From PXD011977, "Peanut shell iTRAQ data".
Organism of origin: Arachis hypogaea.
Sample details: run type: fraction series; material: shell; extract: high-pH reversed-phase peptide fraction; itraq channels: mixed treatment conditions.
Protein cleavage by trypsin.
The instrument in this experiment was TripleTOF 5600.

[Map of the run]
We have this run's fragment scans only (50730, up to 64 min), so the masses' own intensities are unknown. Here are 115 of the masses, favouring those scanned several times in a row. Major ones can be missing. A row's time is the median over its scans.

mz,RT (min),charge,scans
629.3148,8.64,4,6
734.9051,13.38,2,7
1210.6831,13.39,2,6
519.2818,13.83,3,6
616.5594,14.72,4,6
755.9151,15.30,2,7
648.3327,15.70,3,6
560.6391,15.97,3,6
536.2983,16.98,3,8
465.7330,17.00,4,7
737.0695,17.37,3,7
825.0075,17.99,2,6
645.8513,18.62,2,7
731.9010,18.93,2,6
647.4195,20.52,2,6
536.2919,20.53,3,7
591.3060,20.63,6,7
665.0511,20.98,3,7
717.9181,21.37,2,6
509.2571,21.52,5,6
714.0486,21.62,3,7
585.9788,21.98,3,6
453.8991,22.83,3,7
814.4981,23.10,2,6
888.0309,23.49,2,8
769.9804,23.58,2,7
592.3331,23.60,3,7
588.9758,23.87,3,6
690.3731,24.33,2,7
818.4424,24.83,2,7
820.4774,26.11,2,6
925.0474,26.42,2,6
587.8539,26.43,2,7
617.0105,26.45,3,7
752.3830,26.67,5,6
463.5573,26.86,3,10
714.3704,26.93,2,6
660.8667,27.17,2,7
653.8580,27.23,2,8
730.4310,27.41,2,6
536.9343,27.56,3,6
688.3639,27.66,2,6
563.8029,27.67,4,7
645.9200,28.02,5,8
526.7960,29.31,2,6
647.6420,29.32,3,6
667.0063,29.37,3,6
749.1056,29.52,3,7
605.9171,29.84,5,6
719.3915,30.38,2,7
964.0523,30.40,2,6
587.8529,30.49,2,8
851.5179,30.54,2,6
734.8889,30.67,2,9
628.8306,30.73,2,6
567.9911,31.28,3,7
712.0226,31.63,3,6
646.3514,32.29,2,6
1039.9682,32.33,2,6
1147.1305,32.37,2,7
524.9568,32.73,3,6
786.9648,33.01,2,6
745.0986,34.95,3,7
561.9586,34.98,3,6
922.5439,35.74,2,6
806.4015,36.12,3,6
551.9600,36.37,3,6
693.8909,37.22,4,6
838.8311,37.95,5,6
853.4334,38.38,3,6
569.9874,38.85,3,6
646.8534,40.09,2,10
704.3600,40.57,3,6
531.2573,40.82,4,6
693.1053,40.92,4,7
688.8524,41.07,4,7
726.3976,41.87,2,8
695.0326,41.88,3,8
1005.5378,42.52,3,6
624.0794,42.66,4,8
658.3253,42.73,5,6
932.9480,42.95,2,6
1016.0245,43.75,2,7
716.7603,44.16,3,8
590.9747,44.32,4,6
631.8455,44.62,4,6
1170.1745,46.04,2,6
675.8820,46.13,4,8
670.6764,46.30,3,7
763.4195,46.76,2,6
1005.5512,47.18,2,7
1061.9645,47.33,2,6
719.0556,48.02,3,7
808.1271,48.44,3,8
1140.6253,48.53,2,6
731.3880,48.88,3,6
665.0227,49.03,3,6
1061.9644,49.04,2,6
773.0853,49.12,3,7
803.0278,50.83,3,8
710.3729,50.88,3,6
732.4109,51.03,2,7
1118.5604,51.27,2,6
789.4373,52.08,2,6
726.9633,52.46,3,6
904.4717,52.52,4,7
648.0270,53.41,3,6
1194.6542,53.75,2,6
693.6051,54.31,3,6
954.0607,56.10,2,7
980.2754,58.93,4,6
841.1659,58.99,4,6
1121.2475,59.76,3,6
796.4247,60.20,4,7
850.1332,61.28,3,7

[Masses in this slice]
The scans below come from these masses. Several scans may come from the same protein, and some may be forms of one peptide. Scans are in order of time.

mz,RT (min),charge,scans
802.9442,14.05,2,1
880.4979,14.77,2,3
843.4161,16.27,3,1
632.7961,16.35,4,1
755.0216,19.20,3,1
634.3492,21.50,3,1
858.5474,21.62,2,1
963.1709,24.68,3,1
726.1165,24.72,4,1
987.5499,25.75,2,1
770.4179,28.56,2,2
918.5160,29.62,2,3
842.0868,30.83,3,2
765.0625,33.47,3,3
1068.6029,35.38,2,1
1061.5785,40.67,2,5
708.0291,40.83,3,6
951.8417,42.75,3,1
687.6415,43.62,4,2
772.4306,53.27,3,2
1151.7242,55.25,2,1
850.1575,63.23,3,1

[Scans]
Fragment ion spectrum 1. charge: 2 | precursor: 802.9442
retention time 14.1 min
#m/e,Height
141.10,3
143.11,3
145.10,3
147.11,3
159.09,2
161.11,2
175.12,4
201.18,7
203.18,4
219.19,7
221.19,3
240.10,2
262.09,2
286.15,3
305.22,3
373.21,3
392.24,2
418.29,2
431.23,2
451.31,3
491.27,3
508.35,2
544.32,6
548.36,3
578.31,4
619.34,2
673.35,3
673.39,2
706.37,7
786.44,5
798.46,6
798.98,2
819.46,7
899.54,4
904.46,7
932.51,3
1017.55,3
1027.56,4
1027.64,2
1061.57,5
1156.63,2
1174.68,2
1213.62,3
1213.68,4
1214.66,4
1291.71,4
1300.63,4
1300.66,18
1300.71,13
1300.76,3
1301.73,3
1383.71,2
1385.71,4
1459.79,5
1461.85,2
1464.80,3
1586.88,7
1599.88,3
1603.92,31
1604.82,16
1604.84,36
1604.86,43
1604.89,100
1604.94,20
Fragment assignments:
175.12  y1 +R
431.23  y3 +QQ
544.32  y4 +I
786.44  y6 +IE
899.54  y7 +I
1156.63  y9 +EQ
392.24  b1 +[iTRAQ8plex]-S
578.31  b3 +GE
706.37  b4 +Q
819.46  b5 +I
1061.57  b7 +IE
1174.68  b8 +I
286.15  y2-NH3
1604.89  precursor
Shortlist:
#1 [iTRAQ8plex]-SGEQIIEIQQR: highly likely
From: L-arabinokinase (Ahy_B06g085414, A0A444YUF6)

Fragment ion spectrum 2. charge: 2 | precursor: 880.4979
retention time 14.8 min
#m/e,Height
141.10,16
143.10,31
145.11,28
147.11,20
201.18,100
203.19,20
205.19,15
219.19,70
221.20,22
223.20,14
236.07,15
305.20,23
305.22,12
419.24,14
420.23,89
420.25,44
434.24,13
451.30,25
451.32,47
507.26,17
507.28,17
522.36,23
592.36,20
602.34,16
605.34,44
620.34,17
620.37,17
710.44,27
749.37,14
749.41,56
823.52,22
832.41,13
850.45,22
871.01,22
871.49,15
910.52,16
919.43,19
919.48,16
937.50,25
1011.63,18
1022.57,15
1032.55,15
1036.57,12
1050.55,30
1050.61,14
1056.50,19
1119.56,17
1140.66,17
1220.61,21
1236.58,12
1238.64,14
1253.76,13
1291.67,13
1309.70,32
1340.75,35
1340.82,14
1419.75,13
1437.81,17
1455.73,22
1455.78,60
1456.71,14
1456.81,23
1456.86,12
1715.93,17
Fragment assignments:
451.32  y1 +K[iTRAQ8plex]
522.36  y2 +A
710.44  y4 +ST
823.52  y5 +I
1140.66  y8 +ETS
1340.75  y10 +SL
420.23  b1 +[iTRAQ8plex]-D
507.28  b2 +S
749.41  b4 +LE
850.45  b5 +T
1050.55  b7 +SI
1238.64  b9 +ST
1309.70  b10 +A
602.34  b3-H2O
919.48  b6-H2O
1032.55  b7-H2O
1220.61  b9-H2O
1291.67  b10-H2O
592.36  a3
1022.57  a7
871.49  precursor-H2O++
Shortlist:
#1 [iTRAQ8plex]-DSLETSISTAK[iTRAQ8plex]: almost certain
From: Adenylyl cyclase-associated protein (Ahy_A07g035569, A0A445CE54)

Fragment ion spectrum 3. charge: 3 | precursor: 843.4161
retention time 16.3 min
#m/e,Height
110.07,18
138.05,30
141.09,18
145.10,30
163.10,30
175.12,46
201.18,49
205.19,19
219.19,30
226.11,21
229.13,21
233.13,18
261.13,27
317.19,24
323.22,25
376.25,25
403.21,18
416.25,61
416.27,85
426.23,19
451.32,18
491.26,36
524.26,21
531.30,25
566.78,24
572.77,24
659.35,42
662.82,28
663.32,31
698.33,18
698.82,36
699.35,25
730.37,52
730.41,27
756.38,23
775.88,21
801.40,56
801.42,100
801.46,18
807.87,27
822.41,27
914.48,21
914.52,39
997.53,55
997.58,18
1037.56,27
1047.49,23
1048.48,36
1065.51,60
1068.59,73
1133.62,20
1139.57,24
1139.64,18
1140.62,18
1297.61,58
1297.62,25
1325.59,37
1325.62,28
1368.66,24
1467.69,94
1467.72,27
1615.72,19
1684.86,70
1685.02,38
Fragment assignments:
175.12  y1 +R
317.19  y3 +AA
531.30  y5 +DV
659.35  y6 +Q
801.42  y8 +AA
914.52  y9 +L
566.78  y11++ +AM[Oxidation]
775.88  y15++
376.25  b1 +[iTRAQ8plex]-A
1065.51  b7
1325.62  b9 +PY
663.32  b9++
698.82  b10++ +A
1467.69  b11 +A
807.87  b12++ +M[Oxidation]
229.13  y2-NH3
1047.49  b7-H2O
1048.48  b7-NH3
524.26  b7-H2O++
572.77  b8-H2O++
Shortlist:
#1 [iTRAQ8plex]-ADRDESSPYAAM[Oxidation]LAAQDVAAR: almost certain
From: 40S ribosomal protein S14 (Ahy_B03g062102, A0A444ZT52)

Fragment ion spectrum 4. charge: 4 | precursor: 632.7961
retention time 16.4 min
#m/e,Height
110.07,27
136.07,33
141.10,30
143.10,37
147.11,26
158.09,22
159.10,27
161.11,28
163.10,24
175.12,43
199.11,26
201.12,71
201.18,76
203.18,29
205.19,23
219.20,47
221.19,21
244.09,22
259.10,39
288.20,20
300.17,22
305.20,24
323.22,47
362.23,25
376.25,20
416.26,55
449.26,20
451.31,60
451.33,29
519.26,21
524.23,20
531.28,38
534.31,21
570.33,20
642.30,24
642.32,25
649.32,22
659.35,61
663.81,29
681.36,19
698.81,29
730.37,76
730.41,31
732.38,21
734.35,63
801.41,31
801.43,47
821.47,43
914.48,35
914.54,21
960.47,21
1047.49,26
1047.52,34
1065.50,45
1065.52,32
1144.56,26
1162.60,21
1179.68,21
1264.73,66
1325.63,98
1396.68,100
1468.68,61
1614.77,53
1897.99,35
Same neutral mass as scan 3, at another charge and at about the same time. The peaks in common include scan 3's b1, b7, b9, y1, y6 and y8.
Fragment assignments:
175.12  y1 +R
416.26  y4 +VAA
531.28  y5 +D
659.35  y6 +Q
730.37  y7 +A
801.43  y8 +A
376.25  b1 +[iTRAQ8plex]-A
1065.52  b7
1325.63  b9 +PY
1396.68  b10 +A
734.35  b11++ +A
1614.77  b12 +M[Oxidation]
158.09  y1-NH3
300.17  y3-NH3
642.32  y6-NH3
960.47  b6-H2O
1047.49  b7-H2O
1144.56  b8-H2O
136.07  Imm-Y
Shortlist:
#1 [iTRAQ8plex]-ADRDESSPYAAM[Oxidation]LAAQDVAAR: almost certain
From: 40S ribosomal protein S14 (Ahy_B03g062102, A0A444ZT52)

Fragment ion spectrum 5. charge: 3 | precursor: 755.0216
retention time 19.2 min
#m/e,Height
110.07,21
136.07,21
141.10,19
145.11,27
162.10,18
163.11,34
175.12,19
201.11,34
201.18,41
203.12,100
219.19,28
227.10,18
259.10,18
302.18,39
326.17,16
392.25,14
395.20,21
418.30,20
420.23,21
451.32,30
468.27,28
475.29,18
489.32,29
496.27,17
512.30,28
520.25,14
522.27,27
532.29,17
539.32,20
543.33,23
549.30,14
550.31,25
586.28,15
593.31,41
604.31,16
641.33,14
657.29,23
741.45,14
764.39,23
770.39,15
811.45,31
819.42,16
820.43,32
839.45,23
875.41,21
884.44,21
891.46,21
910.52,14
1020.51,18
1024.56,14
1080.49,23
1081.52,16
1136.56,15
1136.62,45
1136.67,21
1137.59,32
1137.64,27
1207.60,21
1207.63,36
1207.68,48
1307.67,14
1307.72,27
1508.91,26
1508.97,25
Fragment assignments:
175.12  y1 +R
657.29  y5
770.39  y6 +L
884.44  y7 +N
392.25  b1 +[iTRAQ8plex]-S
550.31  b3 +TG
1080.49  b9
522.27  y4-CH4SO
820.43  y7-CH4SO
1020.51  y9-CH4SO
475.29  b2-H2O
532.29  b3-H2O
Shortlist:
#1 [iTRAQ8plex]-STGVDGSGDVEANLATM[Oxidation]YR: highly likely
From: Tyrosinase copper-binding domain-containing protein (Ahy_A03g010959, A0A445DP80)

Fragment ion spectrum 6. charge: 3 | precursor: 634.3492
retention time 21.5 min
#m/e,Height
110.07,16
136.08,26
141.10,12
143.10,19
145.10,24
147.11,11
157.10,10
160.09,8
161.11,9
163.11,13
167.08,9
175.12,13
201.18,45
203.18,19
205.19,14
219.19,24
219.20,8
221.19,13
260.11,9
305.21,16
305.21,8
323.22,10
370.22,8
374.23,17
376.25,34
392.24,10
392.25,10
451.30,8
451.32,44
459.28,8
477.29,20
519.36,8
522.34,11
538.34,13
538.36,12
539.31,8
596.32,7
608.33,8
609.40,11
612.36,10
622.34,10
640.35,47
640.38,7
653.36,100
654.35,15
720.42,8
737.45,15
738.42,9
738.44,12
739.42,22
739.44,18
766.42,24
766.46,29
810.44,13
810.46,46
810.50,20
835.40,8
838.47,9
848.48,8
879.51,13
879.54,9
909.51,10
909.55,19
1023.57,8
Fragment assignments:
451.32  y1 +K[iTRAQ8plex]
538.34  y2 +S
739.42  y4 +NS
370.22  y4++
810.46  y5 +A
596.32  y9-H2O++
305.21  whole tag
Shortlist:
#1 [iTRAQ8plex]-VGC[Carbamidomethyl]ATINAANSSK[iTRAQ8plex]: more likely than not
From: DUF3527 domain-containing protein (Ahy_A08g039131, A0A445BVU7), if the peptide is right

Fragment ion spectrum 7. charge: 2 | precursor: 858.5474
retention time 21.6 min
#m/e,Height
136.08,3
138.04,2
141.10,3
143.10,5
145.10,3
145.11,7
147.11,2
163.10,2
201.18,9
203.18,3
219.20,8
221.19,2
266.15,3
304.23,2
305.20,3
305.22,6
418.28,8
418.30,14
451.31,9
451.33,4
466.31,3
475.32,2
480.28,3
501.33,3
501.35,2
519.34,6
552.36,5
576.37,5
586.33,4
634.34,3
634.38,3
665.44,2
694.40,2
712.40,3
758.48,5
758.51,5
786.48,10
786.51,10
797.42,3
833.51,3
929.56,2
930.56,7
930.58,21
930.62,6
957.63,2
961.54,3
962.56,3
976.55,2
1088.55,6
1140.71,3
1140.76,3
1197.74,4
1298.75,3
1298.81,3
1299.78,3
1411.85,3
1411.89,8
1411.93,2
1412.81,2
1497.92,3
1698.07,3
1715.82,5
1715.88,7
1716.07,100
Fragment assignments:
451.31  y1 +K[iTRAQ8plex]
552.36  y2 +T
665.44  y3 +I
930.58  y6 +PPA
1140.71  y8 +PI
1197.74  y9 +G
1298.81  y10 +T
418.30  b1 +[iTRAQ8plex]-L
519.34  b2 +T
576.37  b3 +G
786.51  b5 +PI
501.33  b2-H2O
266.15  int. PPA
Shortlist:
#1 [iTRAQ8plex]-LTGPIPPAITK[iTRAQ8plex]: almost certain
From: Leucine-rich repeat-containing N-terminal plant-type domain-containing protein (Ahy_B06g080174, A0A444YHE1)

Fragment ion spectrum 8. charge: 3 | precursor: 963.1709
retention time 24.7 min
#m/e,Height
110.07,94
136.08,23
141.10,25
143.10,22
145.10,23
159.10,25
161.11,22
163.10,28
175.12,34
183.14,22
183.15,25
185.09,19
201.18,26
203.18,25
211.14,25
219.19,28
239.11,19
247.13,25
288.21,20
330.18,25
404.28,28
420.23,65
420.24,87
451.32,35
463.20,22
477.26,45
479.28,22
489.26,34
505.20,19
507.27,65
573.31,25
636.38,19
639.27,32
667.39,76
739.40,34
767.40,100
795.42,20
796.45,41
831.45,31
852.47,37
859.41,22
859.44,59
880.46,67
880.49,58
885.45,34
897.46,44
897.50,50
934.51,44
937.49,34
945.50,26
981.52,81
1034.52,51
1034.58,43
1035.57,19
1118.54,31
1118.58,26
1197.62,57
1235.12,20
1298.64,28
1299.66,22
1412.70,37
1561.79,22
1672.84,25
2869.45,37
Fragment assignments:
175.12  y1 +R
288.21  y2 +L
667.39  y5 +HEL
796.45  y6 +E
1034.52  y8 +HT
1197.62  y9 +Y
1298.64  y10 +T
1412.70  y11 +N
1672.84  y13 +IF
885.45  y14++ +P
420.24  b1 +[iTRAQ8plex]-D
507.27  b2 +S
767.40  b4 +PY
880.46  b5 +L
981.52  b6 +T
1118.58  b7 +H
795.42  b11++
489.26  b2-H2O
479.28  a2
211.14  int. PI
110.07  Imm-H
136.08  Imm-Y
Shortlist:
#1 [iTRAQ8plex]-DSPYLTHPIFNTYHTEHELLR: almost certain
From: Glycine cleavage system P protein (Ahy_B06g085827, A0A444YVR3)

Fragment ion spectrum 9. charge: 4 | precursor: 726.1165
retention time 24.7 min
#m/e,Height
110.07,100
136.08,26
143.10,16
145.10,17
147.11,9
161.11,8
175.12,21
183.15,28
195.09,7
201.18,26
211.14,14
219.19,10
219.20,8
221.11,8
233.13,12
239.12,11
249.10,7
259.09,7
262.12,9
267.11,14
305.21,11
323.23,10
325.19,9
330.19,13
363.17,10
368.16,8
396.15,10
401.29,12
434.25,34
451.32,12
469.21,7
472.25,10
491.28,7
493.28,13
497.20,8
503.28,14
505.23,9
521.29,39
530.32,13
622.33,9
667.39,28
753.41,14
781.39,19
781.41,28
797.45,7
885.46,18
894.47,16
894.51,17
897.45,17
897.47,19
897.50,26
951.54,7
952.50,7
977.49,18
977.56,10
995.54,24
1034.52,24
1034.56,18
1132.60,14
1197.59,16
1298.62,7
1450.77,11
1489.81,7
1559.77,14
Fragment assignments:
175.12  y1 +R
401.29  y3 +LL
530.32  y4 +E
667.39  y5 +H
897.47  y7 +TE
1034.52  y8 +H
1197.59  y9 +Y
1559.77  y12 +FNT
885.46  y14++ +PI
434.25  b1 +[iTRAQ8plex]-E
521.29  b2 +S
781.41  b4 +PY
894.47  b5 +L
995.54  b6 +T
1132.60  b7 +H
1489.81  b10 +PIF
325.19  y5-H2O++
503.28  b2-H2O
1298.62  b19-H2O++
493.28  a2
753.41  a4
183.15  int. PI-CO
211.14  int. PI
249.10  int. EH-H2O
262.12  int. FN
267.11  int. EH
368.16  int. HTE
472.25  int. PIFN
497.20  int. TEHE
110.07  Imm-H
136.08  Imm-Y
Shortlist:
#1 [iTRAQ8plex]-ESPYLTHPIFNTYHTEHELLR: almost certain
From: a variant or close relative of Glycine cleavage system P protein (Ahy_B06g085827, A0A444YVR3)

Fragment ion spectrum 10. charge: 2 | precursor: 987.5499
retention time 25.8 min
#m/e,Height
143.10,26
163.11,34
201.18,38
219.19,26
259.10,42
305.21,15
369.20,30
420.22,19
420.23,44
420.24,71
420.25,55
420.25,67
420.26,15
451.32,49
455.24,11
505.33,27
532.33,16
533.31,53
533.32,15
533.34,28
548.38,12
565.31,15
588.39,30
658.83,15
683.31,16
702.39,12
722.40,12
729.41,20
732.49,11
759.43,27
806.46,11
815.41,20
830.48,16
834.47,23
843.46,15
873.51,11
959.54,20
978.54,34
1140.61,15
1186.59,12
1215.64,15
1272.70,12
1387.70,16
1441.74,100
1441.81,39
Fragment assignments:
451.32  y1 +K[iTRAQ8plex]
588.39  y2 +H
830.48  y5 +AGN
1140.61  y7 +FY
1441.74  y10 +PGF
420.24  b1 +[iTRAQ8plex]-D
533.32  b2 +L
834.47  b5 +PGF
1215.64  b8 +FYA
505.33  a2
978.54  precursor-H2O++
Shortlist:
#1 [iTRAQ8plex]-DLPGFFYAGNHK[iTRAQ8plex]: almost certain
From: Protoporphyrinogen oxidase (Ahy_B06g084835, A0A444YSV7)

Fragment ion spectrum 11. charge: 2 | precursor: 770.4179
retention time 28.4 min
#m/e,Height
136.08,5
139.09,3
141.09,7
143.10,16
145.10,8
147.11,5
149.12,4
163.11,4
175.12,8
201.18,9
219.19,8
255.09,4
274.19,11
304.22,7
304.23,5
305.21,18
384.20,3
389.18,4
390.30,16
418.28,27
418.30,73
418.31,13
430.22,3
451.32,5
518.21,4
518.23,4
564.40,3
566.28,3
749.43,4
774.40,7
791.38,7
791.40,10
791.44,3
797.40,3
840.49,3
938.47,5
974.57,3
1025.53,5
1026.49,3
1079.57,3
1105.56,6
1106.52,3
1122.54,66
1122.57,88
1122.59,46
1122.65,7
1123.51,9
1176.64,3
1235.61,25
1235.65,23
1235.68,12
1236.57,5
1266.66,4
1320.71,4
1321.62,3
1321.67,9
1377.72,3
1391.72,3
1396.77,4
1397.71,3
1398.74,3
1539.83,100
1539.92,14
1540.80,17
Fragment assignments:
175.12  y1 +R
274.19  y2 +V
566.28  y4 +YE
791.40  y6 +PQ
938.47  y7 +F
1122.57  y9 +PS
418.30  b1 +[iTRAQ8plex]-L
974.57  b6
1266.66  b8 +YE
390.30  a1
389.18  int. PQY
136.08  Imm-Y
305.21  whole tag
Shortlist:
#1 [iTRAQ8plex]-LPSFPQYEVR: almost certain
From: Metalloenzyme domain-containing protein (Ahy_A04g017392, A0A445DAV0)

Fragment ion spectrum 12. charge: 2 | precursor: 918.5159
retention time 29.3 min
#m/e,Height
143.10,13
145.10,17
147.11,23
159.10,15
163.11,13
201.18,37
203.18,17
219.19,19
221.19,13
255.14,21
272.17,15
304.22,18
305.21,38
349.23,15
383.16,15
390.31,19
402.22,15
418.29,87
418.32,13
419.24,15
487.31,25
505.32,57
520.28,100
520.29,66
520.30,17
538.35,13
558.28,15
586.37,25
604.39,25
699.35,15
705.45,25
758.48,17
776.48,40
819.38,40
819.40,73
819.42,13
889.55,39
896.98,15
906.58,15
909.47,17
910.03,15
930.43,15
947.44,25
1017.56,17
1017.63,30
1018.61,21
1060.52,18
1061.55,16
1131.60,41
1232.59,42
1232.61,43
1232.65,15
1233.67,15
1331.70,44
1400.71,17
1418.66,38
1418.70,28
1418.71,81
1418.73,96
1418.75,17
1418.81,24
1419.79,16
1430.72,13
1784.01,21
Fragment assignments:
272.17  y2 +PR
419.24  y3 +F
520.29  y4 +T
819.40  y7 +PSD
947.44  y8 +Q
1060.52  y9 +L
1131.60  y10 +A
1232.61  y11 +T
1331.70  y12 +V
1418.73  y13 +S
505.32  b2 +[iTRAQ8plex]-IS
604.39  b3 +V
705.45  b4 +T
776.48  b5 +A
1017.63  b7 +LQ
255.14  y2-NH3
402.22  y3-NH3
930.43  y8-NH3
1400.71  y13-H2O
487.31  b2-H2O
758.48  b5-H2O
390.31  a1
Shortlist:
#1 [iTRAQ8plex]-ISVTALQPSDTFPR: almost certain
From: Glycine cleavage system P protein (Ahy_B06g085827, A0A444YVR3)

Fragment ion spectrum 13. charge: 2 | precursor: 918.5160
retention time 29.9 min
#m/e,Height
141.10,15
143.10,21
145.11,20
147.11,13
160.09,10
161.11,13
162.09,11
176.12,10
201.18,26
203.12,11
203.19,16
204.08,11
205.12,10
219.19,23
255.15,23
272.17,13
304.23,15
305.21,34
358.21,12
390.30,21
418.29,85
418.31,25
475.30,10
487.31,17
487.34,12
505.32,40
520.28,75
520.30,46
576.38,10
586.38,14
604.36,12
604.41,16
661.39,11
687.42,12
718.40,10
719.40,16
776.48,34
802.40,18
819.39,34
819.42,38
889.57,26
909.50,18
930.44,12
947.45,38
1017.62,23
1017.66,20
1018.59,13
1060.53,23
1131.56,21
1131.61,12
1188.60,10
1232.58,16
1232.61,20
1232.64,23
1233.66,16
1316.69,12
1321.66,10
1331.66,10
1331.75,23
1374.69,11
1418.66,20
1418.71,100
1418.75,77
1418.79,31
Same precursor as scan 12. Recurring here: scan 12's b5, b7, y2, y7, y8, y9, y11 and y13.
Fragment assignments:
272.17  y2 +PR
520.28  y4 +TF
819.39  y7 +PSD
947.45  y8 +Q
1060.53  y9 +L
1131.56  y10 +A
1232.64  y11 +T
1331.66  y12 +V
1418.71  y13 +S
418.29  b1 +[iTRAQ8plex]-I
505.32  b2 +S
604.41  b3 +V
776.48  b5 +TA
889.57  b6 +L
1017.62  b7 +Q
255.15  y2-NH3
930.44  y8-NH3
487.31  b2-H2O
586.38  b3-H2O
687.42  b4-H2O
390.30  a1
909.50  precursor-H2O++
305.21  whole tag
Shortlist:
#1 [iTRAQ8plex]-ISVTALQPSDTFPR: almost certain
From: Glycine cleavage system P protein (Ahy_B06g085827, A0A444YVR3)

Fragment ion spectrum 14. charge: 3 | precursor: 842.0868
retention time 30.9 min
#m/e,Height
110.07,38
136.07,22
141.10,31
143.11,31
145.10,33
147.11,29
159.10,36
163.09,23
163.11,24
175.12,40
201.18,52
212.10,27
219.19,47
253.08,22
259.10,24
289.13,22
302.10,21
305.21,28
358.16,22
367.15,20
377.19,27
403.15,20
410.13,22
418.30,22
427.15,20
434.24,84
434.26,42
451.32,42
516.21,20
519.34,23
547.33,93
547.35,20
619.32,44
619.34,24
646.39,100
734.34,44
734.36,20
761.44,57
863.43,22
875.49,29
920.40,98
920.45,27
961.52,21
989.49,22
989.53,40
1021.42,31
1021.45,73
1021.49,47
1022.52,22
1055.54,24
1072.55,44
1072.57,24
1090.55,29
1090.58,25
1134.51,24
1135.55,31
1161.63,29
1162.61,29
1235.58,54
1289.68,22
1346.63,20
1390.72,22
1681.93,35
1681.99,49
Fragment assignments:
175.12  y1 +R
619.32  y5
734.36  y6 +D
920.40  y8 +GE
1021.45  y9 +T
1235.58  y11 +TL
434.26  b1 +[iTRAQ8plex]-E
547.33  b2 +L
761.44  b4 +VD
875.49  b5 +N
989.53  b6 +N
1090.58  b7 +T
1161.63  b8 +A
1289.68  b9 +Q
1390.72  b10 +T
1346.63  y12-NH3
1072.55  b7-H2O
519.34  a2
403.15  int. TGED
305.21  whole tag
Shortlist:
#1 [iTRAQ8plex]-ELVDNNTAQTLTGEDIEAMR: almost certain
From: tRNA (adenine(58)-N(1))-methyltransferase non-catalytic subunit TRM6 (Ahy_B06g079829, A0A444YGB8)

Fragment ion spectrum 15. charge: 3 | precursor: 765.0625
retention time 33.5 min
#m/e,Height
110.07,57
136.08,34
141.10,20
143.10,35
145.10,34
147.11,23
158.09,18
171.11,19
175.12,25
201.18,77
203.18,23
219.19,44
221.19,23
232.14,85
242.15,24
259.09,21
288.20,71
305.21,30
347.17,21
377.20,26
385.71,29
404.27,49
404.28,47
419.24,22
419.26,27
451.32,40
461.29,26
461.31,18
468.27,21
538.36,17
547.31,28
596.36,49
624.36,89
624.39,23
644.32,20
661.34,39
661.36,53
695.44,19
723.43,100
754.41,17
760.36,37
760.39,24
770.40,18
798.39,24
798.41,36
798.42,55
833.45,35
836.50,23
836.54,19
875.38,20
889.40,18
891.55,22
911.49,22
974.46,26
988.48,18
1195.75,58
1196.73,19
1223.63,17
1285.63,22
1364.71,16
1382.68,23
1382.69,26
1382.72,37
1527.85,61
Fragment assignments:
175.12  y1 +R
232.14  y2 +G
347.17  y3 +N[Deamidated]
760.36  y6 +LNW
875.38  y7 +D
974.46  y8 +V
1285.63  y11 +PTL
1382.72  y12 +P
419.26  b1 +[iTRAQ8plex]-N
547.31  b2 +Q
661.36  b3 +N
798.42  b4 +H
911.49  b5 +L
158.09  y1-NH3
1364.71  y12-H2O
644.32  b3-NH3
110.07  Imm-H
305.21  whole tag
Shortlist:
#1 [iTRAQ8plex]-NQNHLPPTLVDLNWN[Deamidated]GR: almost certain
From: Tyrosinase copper-binding domain-containing protein (Ahy_A03g010959, A0A445DP80)

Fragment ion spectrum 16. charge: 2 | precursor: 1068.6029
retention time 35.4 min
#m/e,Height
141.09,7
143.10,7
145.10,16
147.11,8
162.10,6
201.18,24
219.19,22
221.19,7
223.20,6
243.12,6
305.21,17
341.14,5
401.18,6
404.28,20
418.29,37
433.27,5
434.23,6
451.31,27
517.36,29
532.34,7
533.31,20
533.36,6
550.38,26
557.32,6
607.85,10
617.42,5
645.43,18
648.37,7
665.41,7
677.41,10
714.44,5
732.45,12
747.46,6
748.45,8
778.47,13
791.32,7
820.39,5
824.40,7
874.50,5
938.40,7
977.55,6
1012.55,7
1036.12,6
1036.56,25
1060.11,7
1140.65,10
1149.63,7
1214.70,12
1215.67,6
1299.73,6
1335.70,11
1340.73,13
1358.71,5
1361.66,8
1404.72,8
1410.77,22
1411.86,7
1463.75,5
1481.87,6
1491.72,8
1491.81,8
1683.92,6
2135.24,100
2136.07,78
Fragment assignments:
451.31  y1 +K[iTRAQ8plex]
550.38  y2 +V
665.41  y3 +D
1404.72  y9
1491.72  y10 +S
418.29  b1 +[iTRAQ8plex]-L
517.36  b2 +V
645.43  b3 +Q
732.45  b4 +S
533.36  y2-NH3
648.37  y3-NH3
714.44  b4-H2O
1012.55  b7-H2O
617.42  a3
Shortlist:
#1 [iTRAQ8plex]-LVQSPNSFFM[Oxidation]DVK[iTRAQ8plex]: almost certain
From: 40S ribosomal protein S27 (Ahy_A08g039444, A0A445BWT3)

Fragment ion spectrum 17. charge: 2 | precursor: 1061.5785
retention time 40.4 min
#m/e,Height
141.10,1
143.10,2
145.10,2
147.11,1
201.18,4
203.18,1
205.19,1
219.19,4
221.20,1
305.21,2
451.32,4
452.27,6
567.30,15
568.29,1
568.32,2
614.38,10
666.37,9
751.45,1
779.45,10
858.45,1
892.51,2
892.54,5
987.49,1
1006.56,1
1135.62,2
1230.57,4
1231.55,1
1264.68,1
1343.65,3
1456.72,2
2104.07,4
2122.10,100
Fragment assignments:
451.32  y1 +K[iTRAQ8plex]
614.38  y2 +Y
858.45  y4 +ED
987.49  y5 +E
1230.57  y7 +NE
1343.65  y8 +I
1456.72  y9 +L
452.27  b1 +[iTRAQ8plex]-F
567.30  b2 +D
666.37  b3 +V
779.45  b4 +L
892.54  b5 +I
1135.62  b7 +NE
1264.68  b8 +E
2122.10  precursor
305.21  whole tag
Shortlist:
#1 [iTRAQ8plex]-FDVLINEEEDYK[iTRAQ8plex]: almost certain
From: Tyrosinase copper-binding domain-containing protein (Ahy_A03g010959, A0A445DP80)

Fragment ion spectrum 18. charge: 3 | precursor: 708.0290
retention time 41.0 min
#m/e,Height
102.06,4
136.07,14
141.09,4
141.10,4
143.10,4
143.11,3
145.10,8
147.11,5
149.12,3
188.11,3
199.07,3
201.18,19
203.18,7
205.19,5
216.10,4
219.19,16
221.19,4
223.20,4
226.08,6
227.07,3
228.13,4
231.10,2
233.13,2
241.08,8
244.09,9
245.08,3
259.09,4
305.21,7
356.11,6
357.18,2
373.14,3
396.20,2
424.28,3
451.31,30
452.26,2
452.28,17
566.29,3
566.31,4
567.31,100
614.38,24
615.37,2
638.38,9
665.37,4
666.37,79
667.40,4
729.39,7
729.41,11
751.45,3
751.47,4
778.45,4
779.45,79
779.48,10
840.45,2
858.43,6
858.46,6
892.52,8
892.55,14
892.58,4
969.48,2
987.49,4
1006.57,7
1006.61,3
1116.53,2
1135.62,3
The same neutral mass as scan 17, in a different charge state. The peaks in common include scan 17's b3, b4, b5, b7, y1, y2, y4 and y5.
Fragment assignments:
451.31  y1 +K[iTRAQ8plex]
614.38  y2 +Y
729.41  y3 +D
858.46  y4 +E
987.49  y5 +E
1116.53  y6 +E
452.28  b1 +[iTRAQ8plex]-F
567.31  b2 +D
666.37  b3 +V
779.45  b4 +L
892.55  b5 +I
1006.61  b6 +N
1135.62  b7 +E
840.45  y4-H2O
969.48  y5-H2O
424.28  a1
638.38  a3
751.47  a4
216.10  int. NE-CO
226.08  int. NE-H2O
227.07  int. ED-H2O
228.13  int. IN
231.10  int. EE-CO
241.08  int. EE-H2O
244.09  int. NE
245.08  int. ED
259.09  int. EE
357.18  int. INE
102.06  Imm-E
136.07  Imm-Y
305.21  whole tag
Shortlist:
#1 [iTRAQ8plex]-FDVLINEEEDYK[iTRAQ8plex]: almost certain
From: Tyrosinase copper-binding domain-containing protein (Ahy_A03g010959, A0A445DP80)

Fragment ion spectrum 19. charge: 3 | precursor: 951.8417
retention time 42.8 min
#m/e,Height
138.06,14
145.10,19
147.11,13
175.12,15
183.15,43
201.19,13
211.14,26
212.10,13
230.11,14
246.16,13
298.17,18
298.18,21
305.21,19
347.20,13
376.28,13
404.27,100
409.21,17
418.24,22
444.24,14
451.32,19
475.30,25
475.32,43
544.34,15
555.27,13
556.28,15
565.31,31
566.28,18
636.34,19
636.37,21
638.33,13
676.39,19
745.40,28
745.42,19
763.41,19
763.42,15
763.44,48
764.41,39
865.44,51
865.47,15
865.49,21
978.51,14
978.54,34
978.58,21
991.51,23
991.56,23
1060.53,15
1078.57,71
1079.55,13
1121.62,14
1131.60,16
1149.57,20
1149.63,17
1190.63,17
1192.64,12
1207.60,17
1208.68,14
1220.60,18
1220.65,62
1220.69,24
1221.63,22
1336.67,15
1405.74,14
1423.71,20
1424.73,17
Fragment assignments:
175.12  y1 +R
246.16  y2 +A
347.20  y3 +T
418.24  y4 +A
565.31  y5 +F
636.34  y6 +A
764.41  y7 +Q
865.44  y8 +T
978.54  y9 +L
1336.67  y12 +EQT
1423.71  y13 +S
404.27  b1 +[iTRAQ8plex]-V
475.32  b2 +A
676.39  b4 +SN
763.42  b5 +S
991.56  b7 +ID
1078.57  b8 +S
1220.65  b10 +AA
1190.63  y11-NH3
544.34  b3-H2O
745.42  b5-H2O
1131.60  b9-H2O
376.28  a1
1192.64  a10
183.15  int. PL-CO
211.14  int. PL
212.10  int. QT-H2O
230.11  int. QT
555.27  int. PLSEQ
305.21  whole tag
Shortlist:
#1 [iTRAQ8plex]-VASNSIDSAAPLSEQTLTQAFATAR: almost certain
From: Coatomer subunit zeta (Ahy_A04g020950, A0A444ZDH8)

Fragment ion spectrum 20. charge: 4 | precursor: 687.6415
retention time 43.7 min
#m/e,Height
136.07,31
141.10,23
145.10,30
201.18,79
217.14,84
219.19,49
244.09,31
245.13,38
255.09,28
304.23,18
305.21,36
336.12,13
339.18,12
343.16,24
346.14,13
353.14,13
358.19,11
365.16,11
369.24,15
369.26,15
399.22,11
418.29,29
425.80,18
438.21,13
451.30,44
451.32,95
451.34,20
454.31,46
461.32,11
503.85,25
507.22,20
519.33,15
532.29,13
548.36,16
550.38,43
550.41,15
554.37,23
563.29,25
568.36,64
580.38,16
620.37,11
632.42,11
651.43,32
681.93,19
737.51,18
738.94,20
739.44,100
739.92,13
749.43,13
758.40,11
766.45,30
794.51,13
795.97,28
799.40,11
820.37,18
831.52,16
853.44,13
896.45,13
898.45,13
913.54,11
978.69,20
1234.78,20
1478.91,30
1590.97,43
Fragment assignments:
451.32  y1 +K[iTRAQ8plex]
550.38  y2 +V
651.43  y3 +T
766.45  y4 +D
913.54  y5 +F
737.51  b1 +[iTRAQ8plex]-K[iTRAQ8plex]
369.26  b1++
425.80  b2++ +L
454.31  b3++ +G
503.85  b4++ +V
568.36  b5++ +E
1234.78  b6 +V
681.93  b7++ +Q
739.44  b8++ +D
1590.97  b9 +L
795.97  b9++
749.43  y4-NH3
343.16  int. VQD
507.22  int. PFFD
305.21  whole tag
Shortlist:
#1 [iTRAQ8plex]-K[iTRAQ8plex]LGVEVQDLPFFDTVK[iTRAQ8plex]: almost certain
From: Glycine cleavage system P protein (Ahy_B06g085827, A0A444YVR3)

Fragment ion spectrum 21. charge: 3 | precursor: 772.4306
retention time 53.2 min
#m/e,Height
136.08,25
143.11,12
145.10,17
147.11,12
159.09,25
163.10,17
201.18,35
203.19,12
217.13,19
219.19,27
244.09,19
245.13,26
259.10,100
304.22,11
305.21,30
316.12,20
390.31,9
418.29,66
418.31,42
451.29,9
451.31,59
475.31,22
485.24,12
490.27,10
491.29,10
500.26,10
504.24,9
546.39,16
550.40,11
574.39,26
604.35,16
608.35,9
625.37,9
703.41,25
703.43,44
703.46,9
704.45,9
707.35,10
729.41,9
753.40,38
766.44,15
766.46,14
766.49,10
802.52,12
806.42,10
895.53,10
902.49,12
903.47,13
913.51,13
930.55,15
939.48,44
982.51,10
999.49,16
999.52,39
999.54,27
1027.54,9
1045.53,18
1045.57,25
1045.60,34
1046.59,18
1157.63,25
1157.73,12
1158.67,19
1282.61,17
Fragment assignments:
451.31  y1 +K[iTRAQ8plex]
766.46  y4 +DTV
913.51  y5 +F
1157.63  y7 +PF
418.29  b1 +[iTRAQ8plex]-L
475.31  b2 +G
574.39  b3 +V
703.43  b4 +E
930.55  b6 +VQ
1045.57  b7 +D
1158.67  b8 +L
895.53  y5-H2O
546.39  a3
766.44  precursor-H2O+++
305.21  whole tag
Shortlist:
#1 [iTRAQ8plex]-LGVEVQDLPFFDTVK[iTRAQ8plex]: almost certain
From: Glycine cleavage system P protein (Ahy_B06g085827, A0A444YVR3)

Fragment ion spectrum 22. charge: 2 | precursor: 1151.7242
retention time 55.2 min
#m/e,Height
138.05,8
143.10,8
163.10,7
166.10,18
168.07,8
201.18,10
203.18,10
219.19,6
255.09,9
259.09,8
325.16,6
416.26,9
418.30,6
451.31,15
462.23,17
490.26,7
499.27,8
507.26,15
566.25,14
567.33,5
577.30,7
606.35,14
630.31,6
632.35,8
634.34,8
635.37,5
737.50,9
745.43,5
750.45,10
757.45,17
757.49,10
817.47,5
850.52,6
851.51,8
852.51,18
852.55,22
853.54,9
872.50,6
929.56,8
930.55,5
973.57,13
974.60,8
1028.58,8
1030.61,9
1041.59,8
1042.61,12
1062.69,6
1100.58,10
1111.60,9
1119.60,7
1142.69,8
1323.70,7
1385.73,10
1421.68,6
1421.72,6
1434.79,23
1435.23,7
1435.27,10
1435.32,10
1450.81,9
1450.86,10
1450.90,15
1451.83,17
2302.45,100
Fragment assignments:
416.26  y4
757.45  y7 +VLE
1028.58  y10 +GVD
1450.86  y14
737.50  b1 +[iTRAQ8plex]-K[iTRAQ8plex]
852.55  b2 +D
1062.69  b4 +PI
1142.69  precursor-H2O++
Shortlist:
#1 [iTRAQ8plex]-K[iTRAQ8plex]DPIVLGVDVLEGIAR: highly likely
From: Eukaryotic translation initiation factor 5B (Ahy_A09g041678, A0A445BDH9)

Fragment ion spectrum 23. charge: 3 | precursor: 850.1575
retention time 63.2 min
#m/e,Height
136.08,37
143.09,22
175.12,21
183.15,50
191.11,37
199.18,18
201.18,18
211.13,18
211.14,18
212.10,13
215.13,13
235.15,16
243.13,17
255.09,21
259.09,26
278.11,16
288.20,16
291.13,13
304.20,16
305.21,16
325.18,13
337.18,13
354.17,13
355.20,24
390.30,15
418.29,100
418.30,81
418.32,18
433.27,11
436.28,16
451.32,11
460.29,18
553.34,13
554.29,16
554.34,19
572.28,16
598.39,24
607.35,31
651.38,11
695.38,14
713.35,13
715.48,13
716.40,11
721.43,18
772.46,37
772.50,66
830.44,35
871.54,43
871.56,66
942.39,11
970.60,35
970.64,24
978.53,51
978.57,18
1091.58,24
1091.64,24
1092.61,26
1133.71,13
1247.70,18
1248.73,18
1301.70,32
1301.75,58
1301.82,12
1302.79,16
Fragment assignments:
175.12  y1 +R
288.20  y2 +I
460.29  y4 +TA
607.35  y5 +F
978.53  y8 +EEL
1301.75  y11 +PII
651.38  y11++
418.30  b1 +[iTRAQ8plex]-I
715.48  b4 +PTV
772.50  b5 +G
871.56  b6 +V
970.64  b7 +V
1133.71  b8 +Y
598.39  b3-H2O
390.30  a1
355.20  int. PTVG
553.34  int. PTVGVV
136.08  Imm-Y
Shortlist:
#1 [iTRAQ8plex]-IPTVGVVYNPIIEELFTAIR: almost certain
From: Inositol-1-monophosphatase (Ahy_A01g000702, A0A445EKY2)

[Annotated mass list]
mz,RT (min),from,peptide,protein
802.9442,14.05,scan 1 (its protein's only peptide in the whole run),[iTRAQ8plex]-SGEQIIEIQQR,L-arabinokinase (A0A444YUF6) (rests on one peptide)
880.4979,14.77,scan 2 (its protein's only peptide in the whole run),[iTRAQ8plex]-DSLETSISTAK[iTRAQ8plex],Adenylyl cyclase-associated protein (A0A445CE54) (rests on one peptide)
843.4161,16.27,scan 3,[iTRAQ8plex]-ADRDESSPYAAM[Oxidation]LAAQDVAAR,40S ribosomal protein S14 (A0A444ZT52)
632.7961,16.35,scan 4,[iTRAQ8plex]-ADRDESSPYAAM[Oxidation]LAAQDVAAR,40S ribosomal protein S14 (A0A444ZT52)
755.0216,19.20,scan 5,[iTRAQ8plex]-STGVDGSGDVEANLATM[Oxidation]YR,Tyrosinase copper-binding domain-containing protein (A0A445DP80)
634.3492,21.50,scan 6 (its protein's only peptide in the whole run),[iTRAQ8plex]-VGC[Carbamidomethyl]ATINAANSSK[iTRAQ8plex] (uncertain),"DUF3527 domain-containing protein (A0A445BVU7), if the peptide is right (rests on one peptide)"
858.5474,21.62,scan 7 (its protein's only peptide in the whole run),[iTRAQ8plex]-LTGPIPPAITK[iTRAQ8plex],Leucine-rich repeat-containing N-terminal plant-type domain-containing protein (A0A444YHE1) (rests on one peptide)
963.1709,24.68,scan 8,[iTRAQ8plex]-DSPYLTHPIFNTYHTEHELLR,Glycine cleavage system P protein (A0A444YVR3)
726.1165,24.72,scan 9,[iTRAQ8plex]-ESPYLTHPIFNTYHTEHELLR,a variant or close relative of Glycine cleavage system P protein (A0A444YVR3)
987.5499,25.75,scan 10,[iTRAQ8plex]-DLPGFFYAGNHK[iTRAQ8plex],Protoporphyrinogen oxidase (A0A444YSV7)
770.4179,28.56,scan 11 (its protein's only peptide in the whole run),[iTRAQ8plex]-LPSFPQYEVR,Metalloenzyme domain-containing protein (A0A445DAV0) (rests on one peptide)
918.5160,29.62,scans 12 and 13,[iTRAQ8plex]-ISVTALQPSDTFPR,Glycine cleavage system P protein (A0A444YVR3)
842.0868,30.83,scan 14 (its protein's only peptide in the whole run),[iTRAQ8plex]-ELVDNNTAQTLTGEDIEAMR,tRNA (adenine(58)-N(1))-methyltransferase non-catalytic subunit TRM6 (A0A444YGB8) (rests on one peptide)
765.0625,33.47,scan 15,[iTRAQ8plex]-NQNHLPPTLVDLNWN[Deamidated]GR,Tyrosinase copper-binding domain-containing protein (A0A445DP80)
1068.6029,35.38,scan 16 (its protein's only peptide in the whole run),[iTRAQ8plex]-LVQSPNSFFM[Oxidation]DVK[iTRAQ8plex],40S ribosomal protein S27 (A0A445BWT3) (rests on one peptide)
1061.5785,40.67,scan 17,[iTRAQ8plex]-FDVLINEEEDYK[iTRAQ8plex],Tyrosinase copper-binding domain-containing protein (A0A445DP80)
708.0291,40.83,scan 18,[iTRAQ8plex]-FDVLINEEEDYK[iTRAQ8plex],Tyrosinase copper-binding domain-containing protein (A0A445DP80)
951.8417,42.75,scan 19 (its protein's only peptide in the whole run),[iTRAQ8plex]-VASNSIDSAAPLSEQTLTQAFATAR,Coatomer subunit zeta (A0A444ZDH8) (rests on one peptide)
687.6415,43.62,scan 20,[iTRAQ8plex]-K[iTRAQ8plex]LGVEVQDLPFFDTVK[iTRAQ8plex],Glycine cleavage system P protein (A0A444YVR3)
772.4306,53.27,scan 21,[iTRAQ8plex]-LGVEVQDLPFFDTVK[iTRAQ8plex],Glycine cleavage system P protein (A0A444YVR3)
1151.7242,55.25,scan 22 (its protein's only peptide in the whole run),[iTRAQ8plex]-K[iTRAQ8plex]DPIVLGVDVLEGIAR,Eukaryotic translation initiation factor 5B (A0A445BDH9) (rests on one peptide)
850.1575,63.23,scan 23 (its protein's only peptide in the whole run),[iTRAQ8plex]-IPTVGVVYNPIIEELFTAIR,Inositol-1-monophosphatase (A0A445EKY2) (rests on one peptide)

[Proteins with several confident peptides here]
- Scans 5, 15, 17 and 18: 3 peptides of Tyrosinase copper-binding domain-containing protein (Ahy_A03g010959, A0A445DP80). These scans cover residues 247-282 and 486-497 of its 573 residues.
- Scans 8, 9, 12, 13, 20 and 21: 5 peptides of Glycine cleavage system P protein (Ahy_B06g085827, A0A444YVR3) or of its close relatives.